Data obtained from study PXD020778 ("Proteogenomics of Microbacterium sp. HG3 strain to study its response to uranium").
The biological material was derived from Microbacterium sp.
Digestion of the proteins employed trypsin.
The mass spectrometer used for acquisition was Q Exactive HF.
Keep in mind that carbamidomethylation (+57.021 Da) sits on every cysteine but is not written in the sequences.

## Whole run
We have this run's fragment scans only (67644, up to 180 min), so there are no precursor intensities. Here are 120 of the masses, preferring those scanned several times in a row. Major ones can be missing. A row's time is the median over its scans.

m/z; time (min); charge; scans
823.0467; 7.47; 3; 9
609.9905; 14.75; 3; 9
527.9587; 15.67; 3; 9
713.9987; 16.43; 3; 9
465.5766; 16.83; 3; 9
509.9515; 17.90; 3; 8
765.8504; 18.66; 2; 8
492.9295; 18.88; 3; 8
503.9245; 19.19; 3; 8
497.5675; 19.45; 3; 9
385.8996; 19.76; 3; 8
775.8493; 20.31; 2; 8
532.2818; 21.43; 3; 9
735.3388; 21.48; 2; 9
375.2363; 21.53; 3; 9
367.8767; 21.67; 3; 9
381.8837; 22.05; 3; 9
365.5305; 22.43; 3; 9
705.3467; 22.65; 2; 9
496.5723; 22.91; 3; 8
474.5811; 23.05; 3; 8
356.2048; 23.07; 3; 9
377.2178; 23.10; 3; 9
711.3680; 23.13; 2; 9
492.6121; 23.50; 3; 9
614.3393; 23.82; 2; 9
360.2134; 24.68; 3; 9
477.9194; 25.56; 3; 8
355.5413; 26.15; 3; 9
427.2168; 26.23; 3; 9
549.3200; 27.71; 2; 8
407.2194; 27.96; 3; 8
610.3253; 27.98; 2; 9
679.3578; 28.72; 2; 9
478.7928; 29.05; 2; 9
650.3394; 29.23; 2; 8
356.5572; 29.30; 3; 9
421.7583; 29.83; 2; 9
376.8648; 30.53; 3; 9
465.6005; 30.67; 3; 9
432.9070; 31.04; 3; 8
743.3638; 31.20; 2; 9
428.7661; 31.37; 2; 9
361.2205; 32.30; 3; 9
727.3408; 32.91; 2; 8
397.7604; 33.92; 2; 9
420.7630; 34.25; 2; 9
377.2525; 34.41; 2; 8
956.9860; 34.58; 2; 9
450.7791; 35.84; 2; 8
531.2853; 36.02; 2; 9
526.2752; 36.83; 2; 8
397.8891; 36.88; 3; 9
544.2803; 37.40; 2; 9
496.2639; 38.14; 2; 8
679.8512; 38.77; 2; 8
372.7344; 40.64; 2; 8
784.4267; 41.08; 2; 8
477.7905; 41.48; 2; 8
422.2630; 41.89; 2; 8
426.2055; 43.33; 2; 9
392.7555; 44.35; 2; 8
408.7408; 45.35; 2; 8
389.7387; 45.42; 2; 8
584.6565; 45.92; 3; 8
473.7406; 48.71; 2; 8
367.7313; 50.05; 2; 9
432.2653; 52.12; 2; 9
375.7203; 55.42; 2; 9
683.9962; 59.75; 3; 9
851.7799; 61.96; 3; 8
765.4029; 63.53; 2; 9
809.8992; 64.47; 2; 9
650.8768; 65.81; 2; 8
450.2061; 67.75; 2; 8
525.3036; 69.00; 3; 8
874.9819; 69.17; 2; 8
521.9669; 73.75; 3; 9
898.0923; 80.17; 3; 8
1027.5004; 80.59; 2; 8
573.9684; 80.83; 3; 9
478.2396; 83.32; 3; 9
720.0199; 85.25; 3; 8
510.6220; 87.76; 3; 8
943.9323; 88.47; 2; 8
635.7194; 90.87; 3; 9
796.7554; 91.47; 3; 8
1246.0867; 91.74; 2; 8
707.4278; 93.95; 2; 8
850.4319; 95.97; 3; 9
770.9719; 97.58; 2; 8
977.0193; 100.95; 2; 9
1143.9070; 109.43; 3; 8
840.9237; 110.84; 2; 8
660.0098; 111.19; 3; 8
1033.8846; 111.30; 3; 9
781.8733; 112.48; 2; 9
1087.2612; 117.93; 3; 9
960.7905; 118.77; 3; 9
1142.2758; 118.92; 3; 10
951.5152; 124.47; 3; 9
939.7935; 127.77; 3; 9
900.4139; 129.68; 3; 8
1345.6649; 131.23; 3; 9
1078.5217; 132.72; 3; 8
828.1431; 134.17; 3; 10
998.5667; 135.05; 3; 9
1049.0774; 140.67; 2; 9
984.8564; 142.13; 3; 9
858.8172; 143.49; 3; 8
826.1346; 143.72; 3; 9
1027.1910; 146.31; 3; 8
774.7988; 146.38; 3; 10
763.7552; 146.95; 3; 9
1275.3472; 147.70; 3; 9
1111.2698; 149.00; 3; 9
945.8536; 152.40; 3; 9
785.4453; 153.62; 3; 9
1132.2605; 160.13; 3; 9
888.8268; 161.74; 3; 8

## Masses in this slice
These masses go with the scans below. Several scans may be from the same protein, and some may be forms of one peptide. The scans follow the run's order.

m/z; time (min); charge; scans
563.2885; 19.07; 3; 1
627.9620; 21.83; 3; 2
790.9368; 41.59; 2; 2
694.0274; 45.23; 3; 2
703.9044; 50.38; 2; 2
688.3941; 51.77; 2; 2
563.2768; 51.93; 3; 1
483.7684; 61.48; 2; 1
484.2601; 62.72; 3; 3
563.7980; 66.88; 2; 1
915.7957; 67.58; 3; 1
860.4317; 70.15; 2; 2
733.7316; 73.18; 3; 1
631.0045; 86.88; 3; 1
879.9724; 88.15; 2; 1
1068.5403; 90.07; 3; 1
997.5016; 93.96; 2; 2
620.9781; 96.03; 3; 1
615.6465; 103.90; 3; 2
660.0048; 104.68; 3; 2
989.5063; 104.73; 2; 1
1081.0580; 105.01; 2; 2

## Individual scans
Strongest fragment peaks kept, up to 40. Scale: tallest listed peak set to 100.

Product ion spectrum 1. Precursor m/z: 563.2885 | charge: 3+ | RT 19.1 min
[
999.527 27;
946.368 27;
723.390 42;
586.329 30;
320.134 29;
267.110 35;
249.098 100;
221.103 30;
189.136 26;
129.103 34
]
Peak identities:
  586.33 y6
  723.39 y7 +H
  267.11 b2 +EH
  249.10 b2-H2O
  320.13 b3-H2O
ID: EHAVSAGDVVHVRPAGS
Conf.: 0.60
Could also be: -

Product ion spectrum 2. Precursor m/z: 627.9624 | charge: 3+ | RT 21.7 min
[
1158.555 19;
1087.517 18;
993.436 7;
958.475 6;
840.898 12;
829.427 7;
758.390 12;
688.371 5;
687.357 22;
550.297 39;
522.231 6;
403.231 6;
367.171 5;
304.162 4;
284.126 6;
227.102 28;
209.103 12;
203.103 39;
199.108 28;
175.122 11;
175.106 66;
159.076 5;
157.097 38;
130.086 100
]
Peak identities:
  304.16 y2 +ER
  403.23 y3 +V
  550.30 y4 +F
  687.36 y5 +H
  758.39 y6 +A
  829.43 y7 +A
  958.48 y8 +E
  1087.52 y9 +E
  1158.56 y10 +A
  203.10 b2 +TT
  175.11 a2
  159.08 internal-GT
  199.11 internal-TP
  209.10 internal-HA
  227.10 internal-PE
  284.13 internal-PEG
  367.17 internal-GTHA
  522.23 internal-PEGTH
ID: TTPEGTHAEEAAHFVER
Conf.: 0.99
Could also be: -

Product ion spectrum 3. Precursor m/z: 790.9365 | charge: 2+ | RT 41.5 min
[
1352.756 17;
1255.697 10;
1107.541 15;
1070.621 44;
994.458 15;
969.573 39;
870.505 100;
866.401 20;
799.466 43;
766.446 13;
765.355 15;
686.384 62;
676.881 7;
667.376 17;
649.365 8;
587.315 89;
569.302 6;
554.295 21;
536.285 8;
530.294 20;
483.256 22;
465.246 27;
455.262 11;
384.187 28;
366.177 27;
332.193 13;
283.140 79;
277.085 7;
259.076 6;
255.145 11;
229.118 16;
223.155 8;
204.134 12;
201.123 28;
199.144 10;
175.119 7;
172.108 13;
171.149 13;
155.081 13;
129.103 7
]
Peak identities:
  204.13 y2 +GK
  332.19 y4 +GA
  530.29 y6 +PT
  587.32 y7 +G
  686.38 y8 +V
  799.47 y9 +I
  870.51 y10 +A
  969.57 y11 +V
  1070.62 y12 +T
  1255.70 y14 +GQ
  1352.76 y15 +P
  676.88 y15++
  229.12 b2 +VE
  129.10 y1-H2O
  569.30 y7-H2O
  201.12 a2
  155.08 internal-PG
  283.14 internal-PGQ
  384.19 internal-PGQT
  483.26 internal-PGQTV
  554.30 internal-PGQTVA
ID: VEPGQTVAIVGPTGAGK
Conf.: 0.99
Could also be: -
Probable second peptide in the scan: VVEM[+15.9949]LQTGEFQER (2+, m/z 791.38): y1 175.12, b2 199.14, y6 765.36, y7 866.40, y8 994.46, y9 1107.54

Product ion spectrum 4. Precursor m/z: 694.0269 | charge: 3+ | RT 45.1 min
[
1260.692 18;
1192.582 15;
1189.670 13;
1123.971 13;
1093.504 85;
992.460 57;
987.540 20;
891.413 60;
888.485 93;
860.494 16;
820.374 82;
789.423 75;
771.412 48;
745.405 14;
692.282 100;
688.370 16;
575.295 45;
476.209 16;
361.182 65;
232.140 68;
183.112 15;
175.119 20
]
Peak identities:
  175.12 y1 +R
  232.14 y2 +G
  361.18 y3 +E
  476.21 y4 +D
  692.28 y6 +TD
  820.37 y7 +K
  891.41 y8 +A
  992.46 y9 +T
  1093.50 y10 +T
  1192.58 y11 +V
  575.30 b5
  688.37 b6 +I
  789.42 b7 +T
  888.49 b8 +V
  1189.67 b11 +VTT
  1260.69 b12 +A
  771.41 b7-H2O
  860.49 a8
ID: VRGFDITVVTTAKTDDEGR
Conf.: 0.99
Could also be: -

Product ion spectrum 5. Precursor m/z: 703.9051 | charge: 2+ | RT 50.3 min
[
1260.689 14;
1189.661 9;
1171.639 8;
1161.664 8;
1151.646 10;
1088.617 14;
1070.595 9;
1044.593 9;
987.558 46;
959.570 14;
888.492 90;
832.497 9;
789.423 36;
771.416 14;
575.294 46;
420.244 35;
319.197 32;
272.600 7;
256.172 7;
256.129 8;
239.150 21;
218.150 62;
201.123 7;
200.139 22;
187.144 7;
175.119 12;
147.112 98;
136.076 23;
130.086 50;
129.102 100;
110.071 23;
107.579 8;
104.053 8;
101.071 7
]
Relative to scan 4, this peptide measures about 673.26 Da lighter. Recurring here: that scan's b5, b7, b8, b11 and b12. Moved by the same mass: scan 4's y7 to 147.11 (y1 here), y8 to 218.15 (y2 here), y9 to 319.20 (y3 here), y10 to 420.24 (y4 here).
Peak identities:
  147.11 y1 +K
  218.15 y2 +A
  319.20 y3 +T
  420.24 y4 +T
  256.17 b2 +VR
  575.29 b5 +GFD
  789.42 b7 +IT
  888.49 b8 +V
  987.56 b9 +V
  1088.62 b10 +T
  1189.66 b11 +T
  1260.69 b12 +A
  129.10 y1-H2O
  130.09 y1-NH3
  200.14 y2-H2O
  201.12 y2-NH3
  239.15 b2-NH3
  771.42 b7-H2O
  1070.60 b10-H2O
  1171.64 b11-H2O
  959.57 a9
  1161.66 a11
ID: VRGFDITVVTTAK
Conf.: 0.99
Could also be: -

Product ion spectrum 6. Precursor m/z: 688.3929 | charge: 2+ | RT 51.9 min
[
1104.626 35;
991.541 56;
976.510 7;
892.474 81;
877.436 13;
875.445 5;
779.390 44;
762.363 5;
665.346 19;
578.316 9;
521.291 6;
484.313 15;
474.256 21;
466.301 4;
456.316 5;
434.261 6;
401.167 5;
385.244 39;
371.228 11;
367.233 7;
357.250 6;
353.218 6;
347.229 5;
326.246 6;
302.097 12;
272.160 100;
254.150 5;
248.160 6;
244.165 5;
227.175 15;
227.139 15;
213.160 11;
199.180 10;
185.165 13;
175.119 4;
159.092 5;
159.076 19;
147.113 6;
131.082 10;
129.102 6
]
Peak identities:
  147.11 y1 +K
  347.23 y3 +SL
  434.26 y4 +S
  521.29 y5 +S
  578.32 y6 +G
  665.35 y7 +S
  779.39 y8 +N
  892.47 y9 +I
  991.54 y10 +V
  1104.63 y11 +L
  159.08 b2 +SA
  272.16 b3 +I
  385.24 b4 +L
  484.31 b5 +V
  129.10 y1-H2O
  762.36 y8-NH3
  875.45 y9-NH3
  254.15 b3-H2O
  367.23 b4-H2O
  466.30 b5-H2O
  131.08 a2
  244.17 a3
  357.25 a4
  456.32 a5
  185.17 internal-LV-CO
  199.18 internal-IL-CO
  213.16 internal-LV
  227.18 internal-IL
  326.25 internal-ILV
ID: SAILVINSGSSSLK
Conf.: 0.99
Could also be: -

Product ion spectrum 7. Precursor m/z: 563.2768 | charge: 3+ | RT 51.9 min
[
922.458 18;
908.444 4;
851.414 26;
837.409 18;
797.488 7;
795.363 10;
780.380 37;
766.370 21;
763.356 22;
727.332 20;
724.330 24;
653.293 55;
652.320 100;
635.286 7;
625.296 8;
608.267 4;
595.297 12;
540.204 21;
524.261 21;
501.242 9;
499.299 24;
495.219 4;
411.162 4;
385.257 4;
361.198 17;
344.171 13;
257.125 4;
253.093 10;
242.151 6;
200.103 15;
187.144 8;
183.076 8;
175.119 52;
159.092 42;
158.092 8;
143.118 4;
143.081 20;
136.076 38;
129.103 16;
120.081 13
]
Peak identities:
  175.12 y1 +R
  361.20 y2 +W
  524.26 y3 +Y
  595.30 y4 +A
  652.32 y5 +G
  780.38 y6 +Q
  851.41 y7 +A
  922.46 y8 +A
  411.16 b4
  540.20 b5 +E
  653.29 b6 +L
  766.37 b7 +I
  837.41 b8 +A
  908.44 b9 +A
  158.09 y1-NH3
  344.17 y2-NH3
  763.36 y6-NH3
  625.30 a6
  143.08 internal-AA
  200.10 internal-AQ
  253.09 internal-HD
  257.13 internal-AQG
  495.22 internal-HDEL
  136.08 imm. Y
  159.09 imm. W
ID: GTHDELIAAQGAYWR
Conf.: 0.99
Could also be: -

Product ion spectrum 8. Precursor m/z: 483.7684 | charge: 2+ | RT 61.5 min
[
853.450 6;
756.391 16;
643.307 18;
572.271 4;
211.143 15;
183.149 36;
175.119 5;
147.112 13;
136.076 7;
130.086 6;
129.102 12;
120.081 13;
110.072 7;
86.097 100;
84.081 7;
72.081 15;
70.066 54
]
Peak identities:
  147.11 y1 +K
  572.27 y4 +YFD
  643.31 y5 +A
  756.39 y6 +L
  853.45 y7 +P
  211.14 b2 +LP
  129.10 y1-H2O
  130.09 y1-NH3
  183.15 a2
  70.07 imm. P
  84.08 imm. K-NH3
  86.10 imm. L/I
  120.08 imm. F
  136.08 imm. Y
ID: LPLAYFDK
Conf.: 0.99
Could also be: -

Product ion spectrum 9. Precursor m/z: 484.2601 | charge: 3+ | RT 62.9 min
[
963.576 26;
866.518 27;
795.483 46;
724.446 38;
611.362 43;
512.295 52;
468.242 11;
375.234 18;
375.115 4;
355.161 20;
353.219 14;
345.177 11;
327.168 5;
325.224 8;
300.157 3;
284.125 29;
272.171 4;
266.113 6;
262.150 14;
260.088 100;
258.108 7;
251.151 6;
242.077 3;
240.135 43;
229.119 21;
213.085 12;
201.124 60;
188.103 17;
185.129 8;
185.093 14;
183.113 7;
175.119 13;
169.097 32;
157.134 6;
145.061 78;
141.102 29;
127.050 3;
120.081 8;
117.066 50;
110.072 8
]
Peak identities:
  175.12 y1 +R
  262.15 y2 +S
  375.23 y3 +L
  512.30 y4 +H
  611.36 y5 +V
  724.45 y6 +L
  795.48 y7 +A
  866.52 y8 +A
  963.58 y9 +P
  145.06 b2 +SG
  260.09 b3 +D
  127.05 b2-H2O
  242.08 b3-H2O
  355.16 b4-H2O
  117.07 a2
  141.10 internal-PA-CO
  157.13 internal-AL-CO
  169.10 internal-PA
  183.11 internal-LS-H2O
  185.09 internal-DP-CO
  185.13 internal-AL
  201.12 internal-LS
  213.09 internal-DP
  229.12 internal-DI
  240.14 internal-PAA
  251.15 internal-HL
  284.13 internal-DPA
  353.22 internal-PAAL
  110.07 imm. H
ID: SGDIDPAALVHLSR
Conf.: 0.85
Could also be: SGDLDPAALVHLSR, probability 0.10

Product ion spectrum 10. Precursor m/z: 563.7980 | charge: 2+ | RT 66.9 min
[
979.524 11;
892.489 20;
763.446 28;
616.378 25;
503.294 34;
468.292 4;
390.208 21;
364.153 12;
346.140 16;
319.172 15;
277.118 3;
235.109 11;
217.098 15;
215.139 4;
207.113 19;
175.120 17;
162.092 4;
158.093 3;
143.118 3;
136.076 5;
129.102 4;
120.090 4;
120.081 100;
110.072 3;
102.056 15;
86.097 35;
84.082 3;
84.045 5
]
Peak identities:
  175.12 y1 +R
  319.17 y3 +GS
  390.21 y4 +A
  503.29 y5 +L
  616.38 y6 +L
  763.45 y7 +F
  892.49 y8 +E
  979.52 y9 +S
  235.11 b2 +FS
  364.15 b3 +E
  158.09 y1-NH3
  217.10 b2-H2O
  346.14 b3-H2O
  207.11 a2
  277.12 internal-EF
  84.05 imm. E-H2O
  86.10 imm. L/I
  102.06 imm. E
  120.08 imm. F
ID: FSEFLLAGSR
Conf.: 0.99
Could also be: -

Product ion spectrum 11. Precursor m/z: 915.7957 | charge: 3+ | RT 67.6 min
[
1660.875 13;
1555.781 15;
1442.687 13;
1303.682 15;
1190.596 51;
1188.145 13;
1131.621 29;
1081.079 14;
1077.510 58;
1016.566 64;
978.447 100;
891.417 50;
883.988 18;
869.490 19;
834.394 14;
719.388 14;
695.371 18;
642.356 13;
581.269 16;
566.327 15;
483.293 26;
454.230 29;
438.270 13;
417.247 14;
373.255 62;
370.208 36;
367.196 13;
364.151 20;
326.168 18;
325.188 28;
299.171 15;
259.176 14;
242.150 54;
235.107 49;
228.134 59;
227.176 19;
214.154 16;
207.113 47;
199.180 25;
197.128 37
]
Peak identities:
  417.25 y3 +IER
  834.39 y7
  891.42 y8 +G
  978.45 y9 +S
  1190.60 y11 +IV
  1303.68 y12 +I
  235.11 b2 +YA
  364.15 b3 +E
  1077.51 b10
  1442.69 b13 +HDL
  1555.78 b14 +I
  207.11 a2
ID: YAEANTIVTNHDLIIVSGTNSDIER
Conf.: 0.90
Could also be: -
Probable second peptide in the scan: AAVQLTEPVVTATAPIPSEARPGDVVR (3+, m/z 915.50): b3 242.15, b4 370.21, y3 373.26, b5 483.29, y6 642.36, y8 869.49

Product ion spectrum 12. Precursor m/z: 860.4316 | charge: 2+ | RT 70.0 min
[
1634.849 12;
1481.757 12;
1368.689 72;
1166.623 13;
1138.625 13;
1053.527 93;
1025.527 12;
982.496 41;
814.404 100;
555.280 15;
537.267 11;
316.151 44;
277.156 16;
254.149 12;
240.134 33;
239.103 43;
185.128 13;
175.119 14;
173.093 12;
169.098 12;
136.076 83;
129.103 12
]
Peak identities:
  239.10 y2 +YG
  173.09 b2 +TA
  814.40 b8
  982.50 b10 +PA
  1053.53 b11 +A
  1166.62 b12 +L
  1368.69 b14 +SD
  1481.76 b15 +L
  1138.63 a12
  169.10 internal-PA
  185.13 internal-AL
  240.13 internal-PAA
  277.16 internal-LY
  316.15 internal-LSD
  555.28 internal-PAALSD
  136.08 imm. Y
ID: TALRDAGEPAALSDLYG
Conf.: 0.90
Could also be: -

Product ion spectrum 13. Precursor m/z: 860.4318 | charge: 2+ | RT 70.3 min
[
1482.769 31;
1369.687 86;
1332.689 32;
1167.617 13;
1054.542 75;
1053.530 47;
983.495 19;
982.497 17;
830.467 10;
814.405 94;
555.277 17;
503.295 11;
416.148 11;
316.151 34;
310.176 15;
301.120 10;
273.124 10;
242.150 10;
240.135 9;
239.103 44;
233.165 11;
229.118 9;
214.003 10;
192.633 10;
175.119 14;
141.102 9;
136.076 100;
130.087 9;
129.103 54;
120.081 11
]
The same precursor as scan 12 and at about the same time. The peaks in common include scan 12's b8, b10, b11 and y2.
Peak identities:
  239.10 y2 +YG
  814.41 b8
  982.50 b10 +PA
  1053.53 b11 +A
  240.14 internal-PAA
  316.15 internal-LSD
  555.28 internal-PAALSD
  136.08 imm. Y
  983.50 b10 13C
ID: TALRDAGEPAALSDLYG
Conf.: 0.90
Could also be: -

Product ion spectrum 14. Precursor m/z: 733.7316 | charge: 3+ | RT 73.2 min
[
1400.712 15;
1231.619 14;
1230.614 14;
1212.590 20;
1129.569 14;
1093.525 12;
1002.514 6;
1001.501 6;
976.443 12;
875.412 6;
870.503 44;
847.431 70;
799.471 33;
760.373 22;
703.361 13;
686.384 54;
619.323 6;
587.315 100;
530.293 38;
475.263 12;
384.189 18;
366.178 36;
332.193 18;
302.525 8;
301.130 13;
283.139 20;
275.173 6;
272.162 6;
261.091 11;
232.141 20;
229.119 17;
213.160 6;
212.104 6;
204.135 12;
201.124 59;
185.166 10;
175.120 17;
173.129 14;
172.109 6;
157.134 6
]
Against scan 3, this peptide measures about 618.31 Da heavier. Shared peaks include that scan's y2, y4, y6, y7, y8, y9 and y10. Shifted by that mass: scan 3's b2 to 847.43 (b7 here).
Peak identities:
  204.14 y2 +GK
  275.17 y3 +A
  332.19 y4 +G
  530.29 y6 +PT
  587.32 y7 +G
  686.38 y8 +V
  799.47 y9 +I
  870.50 y10 +A
  229.12 b2 +DL
  619.32 b5 +SFR
  847.43 b7 +VE
  1001.50 b9 +PG
  1129.57 b10 +Q
  1230.61 b11 +T
  1400.71 b13 +VA
  1212.59 b11-H2O
  201.12 a2
  185.17 internal-IV-CO
  213.16 internal-IV
  272.16 internal-TVA
  283.14 internal-PGQ
  384.19 internal-PGQT
  1231.62 b11 13C
ID: DLSFRVEPGQTVAIVGPTGAGK
Conf.: 0.99
Could also be: -

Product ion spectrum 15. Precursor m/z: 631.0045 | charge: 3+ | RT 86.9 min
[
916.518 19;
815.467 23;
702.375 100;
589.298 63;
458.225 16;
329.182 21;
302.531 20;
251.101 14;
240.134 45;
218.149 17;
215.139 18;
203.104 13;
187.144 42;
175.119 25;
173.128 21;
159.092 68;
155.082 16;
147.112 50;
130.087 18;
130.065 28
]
Peak identities:
  147.11 y1 +K
  218.15 y2 +A
  589.30 y5 +NQE
  702.38 y6 +L
  815.47 y7 +I
  916.52 y8 +T
  130.09 y1-NH3
  329.18 y3-H2O
  458.23 y4-NH3
  240.13 b2-H2O
  187.14 internal-TI-CO
  215.14 internal-TI
  159.09 imm. W
ID: EKLAWEFATILNQEAK
Conf.: 0.90
Could also be: -

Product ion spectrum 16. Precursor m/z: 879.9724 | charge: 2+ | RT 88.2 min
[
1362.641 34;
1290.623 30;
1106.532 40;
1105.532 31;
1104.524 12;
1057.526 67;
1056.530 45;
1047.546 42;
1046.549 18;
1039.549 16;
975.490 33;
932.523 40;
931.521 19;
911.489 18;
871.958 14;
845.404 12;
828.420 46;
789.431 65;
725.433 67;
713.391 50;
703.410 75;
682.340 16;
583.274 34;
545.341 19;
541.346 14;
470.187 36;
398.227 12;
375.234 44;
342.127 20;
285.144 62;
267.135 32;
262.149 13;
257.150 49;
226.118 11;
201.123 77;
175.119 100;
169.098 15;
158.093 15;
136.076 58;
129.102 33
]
Peak identities:
  175.12 y1 +R
  703.41 y6
  931.52 y8 +LD
  1046.55 y9 +D
  713.39 b7
  828.42 b8 +D
  1056.53 b10 +LD
  158.09 y1-NH3
ID: RAGLSIDDLDSLLNTR
Conf.: 0.90
Could also be: -
Probable second peptide in the scan: DLPDEQIVYMSTGSQGEPM[+15.9949]AVLSR (3+, m/z 880.41): y2 262.15, y3 375.23, y5 545.34, y7 789.43, y9 975.49

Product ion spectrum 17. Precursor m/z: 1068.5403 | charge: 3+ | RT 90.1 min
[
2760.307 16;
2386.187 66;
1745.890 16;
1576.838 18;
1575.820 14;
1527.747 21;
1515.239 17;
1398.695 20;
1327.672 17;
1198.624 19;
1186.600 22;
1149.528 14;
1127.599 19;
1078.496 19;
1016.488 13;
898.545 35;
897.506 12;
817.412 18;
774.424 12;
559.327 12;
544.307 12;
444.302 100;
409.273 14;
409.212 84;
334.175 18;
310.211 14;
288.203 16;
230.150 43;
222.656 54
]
Peak identities:
  444.30 y3 +LRR
  222.66 y3++
  559.33 y4 +D
  817.41 y6 +EE
  409.21 y6++
  334.18 b3 +LGY
  544.31 b5 +PL
  898.55 b8 +VVR
  1575.82 b15
  2386.19 b23
  1149.53 y9-NH3
  310.21 internal-PLV
ID: LGYPLVVRPSFTMGGLGSGFAYDEEDLRR isolated at M+1
Conf.: 0.90
Could also be: -

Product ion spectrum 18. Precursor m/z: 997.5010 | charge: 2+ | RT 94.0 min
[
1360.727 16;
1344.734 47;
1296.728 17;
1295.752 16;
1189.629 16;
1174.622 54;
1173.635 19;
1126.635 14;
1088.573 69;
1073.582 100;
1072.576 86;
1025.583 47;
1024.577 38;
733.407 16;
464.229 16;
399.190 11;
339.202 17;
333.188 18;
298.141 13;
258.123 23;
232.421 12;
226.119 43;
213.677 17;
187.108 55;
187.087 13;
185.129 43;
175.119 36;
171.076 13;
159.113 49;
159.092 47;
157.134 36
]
Peak identities:
  175.12 y1 +R
  333.19 y3 +GT
  464.23 y4 +M
  733.41 y7 +GLV
  1072.58 y10 +PLE
  1173.64 y11 +T
  187.11 b2 +SV
  298.14 b3-H2O
  399.19 b4-H2O
  159.11 a2
  1073.58 y10 13C
ID: SVETSM[+15.9949]GLTPLEGLVMGTR
Conf.: 0.90
Could also be: -

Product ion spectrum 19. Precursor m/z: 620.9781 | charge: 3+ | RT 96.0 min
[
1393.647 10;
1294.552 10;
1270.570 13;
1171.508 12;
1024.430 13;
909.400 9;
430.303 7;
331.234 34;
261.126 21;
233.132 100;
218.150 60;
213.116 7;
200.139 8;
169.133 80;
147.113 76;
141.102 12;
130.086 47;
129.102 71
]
Peak identities:
  147.11 y1 +K
  218.15 y2 +A
  331.23 y3 +L
  430.30 y4 +V
  261.13 b2 +M[+15.9949]L
  129.10 y1-H2O
  130.09 y1-NH3
  200.14 y2-H2O
  233.13 a2
ID: M[+15.9949]LDFIRFDDDFVLAK
Conf.: 0.90
Could also be: -

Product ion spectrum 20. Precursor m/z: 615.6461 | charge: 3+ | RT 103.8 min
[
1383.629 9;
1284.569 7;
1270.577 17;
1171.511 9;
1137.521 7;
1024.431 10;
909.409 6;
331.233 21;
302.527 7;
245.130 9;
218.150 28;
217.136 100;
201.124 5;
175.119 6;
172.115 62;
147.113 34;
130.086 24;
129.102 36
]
Against scan 19, the neutral mass is about 16.00 Da lighter. The peaks in common include that scan's y1, y2 and y3. Moved by the same mass: scan 19's b2 to 245.13.
Peak identities:
  147.11 y1 +K
  218.15 y2 +A
  331.23 y3 +L
  245.13 b2 +ML
  129.10 y1-H2O
  130.09 y1-NH3
  201.12 y2-NH3
  217.14 a2
ID: MLDFIRFDDDFVLAK
Conf.: 0.90
Could also be: -

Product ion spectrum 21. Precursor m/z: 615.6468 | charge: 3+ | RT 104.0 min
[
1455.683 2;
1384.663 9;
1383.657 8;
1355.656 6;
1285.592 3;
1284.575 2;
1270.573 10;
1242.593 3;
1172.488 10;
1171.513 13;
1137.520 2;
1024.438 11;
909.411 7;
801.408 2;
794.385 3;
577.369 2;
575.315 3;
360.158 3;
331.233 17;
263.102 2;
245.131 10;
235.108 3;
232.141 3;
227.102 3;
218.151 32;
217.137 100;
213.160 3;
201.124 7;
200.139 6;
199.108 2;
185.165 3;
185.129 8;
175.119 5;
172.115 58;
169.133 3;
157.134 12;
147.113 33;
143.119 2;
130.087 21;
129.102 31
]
Same precursor as scan 20 and at about the same time. Recurring here: that scan's b2, y1, y2 and y3.
Peak identities:
  147.11 y1 +K
  218.15 y2 +A
  331.23 y3 +L
  577.37 y5 +FV
  245.13 b2 +ML
  360.16 b3 +D
  129.10 y1-H2O
  130.09 y1-NH3
  200.14 y2-H2O
  201.12 y2-NH3
  217.14 a2
  157.13 internal-LA-CO
  185.13 internal-LA
  185.17 internal-VL-CO
  213.16 internal-VL
  235.11 internal-DF-CO
  263.10 internal-DF
ID: MLDFIRFDDDFVLAK
Conf.: 0.90
Could also be: -

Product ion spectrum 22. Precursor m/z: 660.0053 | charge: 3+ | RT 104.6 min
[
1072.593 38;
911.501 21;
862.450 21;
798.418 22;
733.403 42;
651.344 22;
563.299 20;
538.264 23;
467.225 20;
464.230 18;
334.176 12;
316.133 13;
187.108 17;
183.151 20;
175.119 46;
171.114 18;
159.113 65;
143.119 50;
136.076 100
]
Against scan 18, this peptide measures about 15.99 Da lighter. The peaks in common include scan 18's b2, y1, y4, y7 and y10.
Peak identities:
  175.12 y1 +R
  464.23 y4 +MGT
  563.30 y5 +V
  733.40 y7 +GL
  862.45 y8 +E
  1072.59 y10 +PL
  187.11 b2 +SV
  159.11 a2
  143.12 internal-GL-CO
  171.11 internal-GL
ID: SVETSMGLTPLEGLVMGTR
Conf.: 0.90
Could also be: -

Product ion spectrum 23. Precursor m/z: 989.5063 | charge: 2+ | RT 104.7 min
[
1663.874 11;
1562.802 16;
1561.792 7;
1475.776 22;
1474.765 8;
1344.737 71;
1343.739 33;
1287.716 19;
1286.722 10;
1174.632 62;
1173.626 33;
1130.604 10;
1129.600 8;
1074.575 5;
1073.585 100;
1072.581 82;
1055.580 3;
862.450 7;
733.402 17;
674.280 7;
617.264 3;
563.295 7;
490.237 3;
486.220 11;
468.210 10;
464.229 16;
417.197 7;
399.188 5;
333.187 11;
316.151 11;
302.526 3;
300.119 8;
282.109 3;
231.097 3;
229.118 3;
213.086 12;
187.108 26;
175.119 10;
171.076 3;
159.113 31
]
The same neutral mass as scan 22, in a different charge state and at about the same time. Recurring here: that scan's b2, y1, y4, y5, y7, y8 and y10.
Peak identities:
  175.12 y1 +R
  333.19 y3 +GT
  464.23 y4 +M
  563.30 y5 +V
  733.40 y7 +GL
  862.45 y8 +E
  1072.58 y10 +PL
  1173.63 y11 +T
  1286.72 y12 +L
  1343.74 y13 +G
  1474.77 y14 +M
  1561.79 y15 +S
  187.11 b2 +SV
  316.15 b3 +E
  417.20 b4 +T
  399.19 b4-H2O
  486.22 b5-H2O
  617.26 b6-H2O
  674.28 b7-H2O
  159.11 a2
  213.09 internal-ET-H2O
  229.12 internal-VE
  231.10 internal-ET
  1073.59 y10 13C
ID: SVETSMGLTPLEGLVMGTR
Conf.: 0.99
Could also be: -

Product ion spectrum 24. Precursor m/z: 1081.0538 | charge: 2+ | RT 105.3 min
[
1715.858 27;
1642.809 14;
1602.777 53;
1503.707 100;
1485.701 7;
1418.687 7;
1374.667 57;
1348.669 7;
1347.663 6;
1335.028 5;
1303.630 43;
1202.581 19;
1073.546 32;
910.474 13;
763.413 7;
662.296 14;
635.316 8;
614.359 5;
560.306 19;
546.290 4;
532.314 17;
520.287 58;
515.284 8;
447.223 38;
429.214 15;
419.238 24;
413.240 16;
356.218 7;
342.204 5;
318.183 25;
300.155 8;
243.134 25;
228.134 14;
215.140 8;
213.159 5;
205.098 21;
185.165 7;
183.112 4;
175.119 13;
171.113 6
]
Peak identities:
  175.12 y1 +R
  1202.58 b12
  1303.63 b13 +T
  1374.67 b14 +A
  1602.78 b16 +LD
ID: MPATRDFTAPGGTALDNLGVR isolated at M+1
Conf.: 0.60
Could also be: ADLFIGRPWVVCRDAETR, probability 0.10

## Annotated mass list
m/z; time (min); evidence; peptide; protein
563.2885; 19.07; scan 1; EHAVSAGDVVHVRPAGS (uncertain); -
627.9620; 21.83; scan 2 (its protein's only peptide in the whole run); TTPEGTHAEEAAHFVER; beta-N-acetylhexosaminidase (A0AAJ5VD38) (rests on one peptide)
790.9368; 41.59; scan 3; VEPGQTVAIVGPTGAGK; ABC transporter ATP-binding protein/permease (A0ACD4B4T5)
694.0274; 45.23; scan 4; VRGFDITVVTTAKTDDEGR; rplE
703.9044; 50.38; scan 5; VRGFDITVVTTAK; rplE
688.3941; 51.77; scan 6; SAILVINSGSSSLK; ackA
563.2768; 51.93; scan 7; GTHDELIAAQGAYWR; ABC transporter ATP-binding protein/permease (A0ACD4B4T5)
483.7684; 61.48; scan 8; LPLAYFDK; ABC transporter ATP-binding protein/permease (A0ACD4B4T5)
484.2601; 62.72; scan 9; SGDIDPAALVHLSR; ackA
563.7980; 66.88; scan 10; FSEFLLAGSR; Nuclease SbcCD subunit C (A0AAJ5VCM9)
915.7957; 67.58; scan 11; YAEANTIVTNHDLIIVSGTNSDIER; TrkA family potassium uptake protein (A0ACD4B7L0)
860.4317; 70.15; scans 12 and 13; TALRDAGEPAALSDLYG; -
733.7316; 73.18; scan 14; DLSFRVEPGQTVAIVGPTGAGK; ABC transporter ATP-binding protein/permease (A0ACD4B4T5)
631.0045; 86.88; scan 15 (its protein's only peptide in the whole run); EKLAWEFATILNQEAK; Methionine synthase (A0AAD3X2W4) (rests on one peptide)
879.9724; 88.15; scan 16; RAGLSIDDLDSLLNTR; ackA
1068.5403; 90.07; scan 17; LGYPLVVRPSFTMGGLGSGFAYDEEDLRR isolated at M+1; -
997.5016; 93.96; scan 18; SVETSM[+15.9949]GLTPLEGLVMGTR; ackA
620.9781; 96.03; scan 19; M[+15.9949]LDFIRFDDDFVLAK; TrkA family potassium uptake protein (A0ACD4B7L0)
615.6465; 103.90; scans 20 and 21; MLDFIRFDDDFVLAK; TrkA family potassium uptake protein (A0ACD4B7L0)
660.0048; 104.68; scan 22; SVETSMGLTPLEGLVMGTR; ackA
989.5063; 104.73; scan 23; SVETSMGLTPLEGLVMGTR; ackA
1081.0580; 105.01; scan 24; MPATRDFTAPGGTALDNLGVR isolated at M+1 (uncertain); -

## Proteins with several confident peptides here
- Scans 3, 7, 8 and 14: 4 peptides of ABC transporter ATP-binding protein/permease (NMQ05_16250, A0ACD4B4T5, Microbacterium maritypicum). These scans cover residues 213-220, 464-485 and 662-676 of its 753 residues.
- Scans 4 and 5: 2 peptides of 50S ribosomal protein L5 (rplE, A0ACD4B3S2, Microbacterium maritypicum). These scans cover residues 161-179 of its 196 residues.
- Scans 6, 9, 16, 18, 22 and 23: 4 peptides of Acetate kinase (ackA, A0AAJ5V9T1, Microbacterium maritypicum). These scans cover residues 2-15 and 233-281 of its 406 residues.
- Scans 11, 19, 20 and 21: 2 peptides of TrkA family potassium uptake protein (NMQ05_03625, A0ACD4B7L0, Microbacterium maritypicum). These scans cover residues 142-156 and 193-217 of its 223 residues.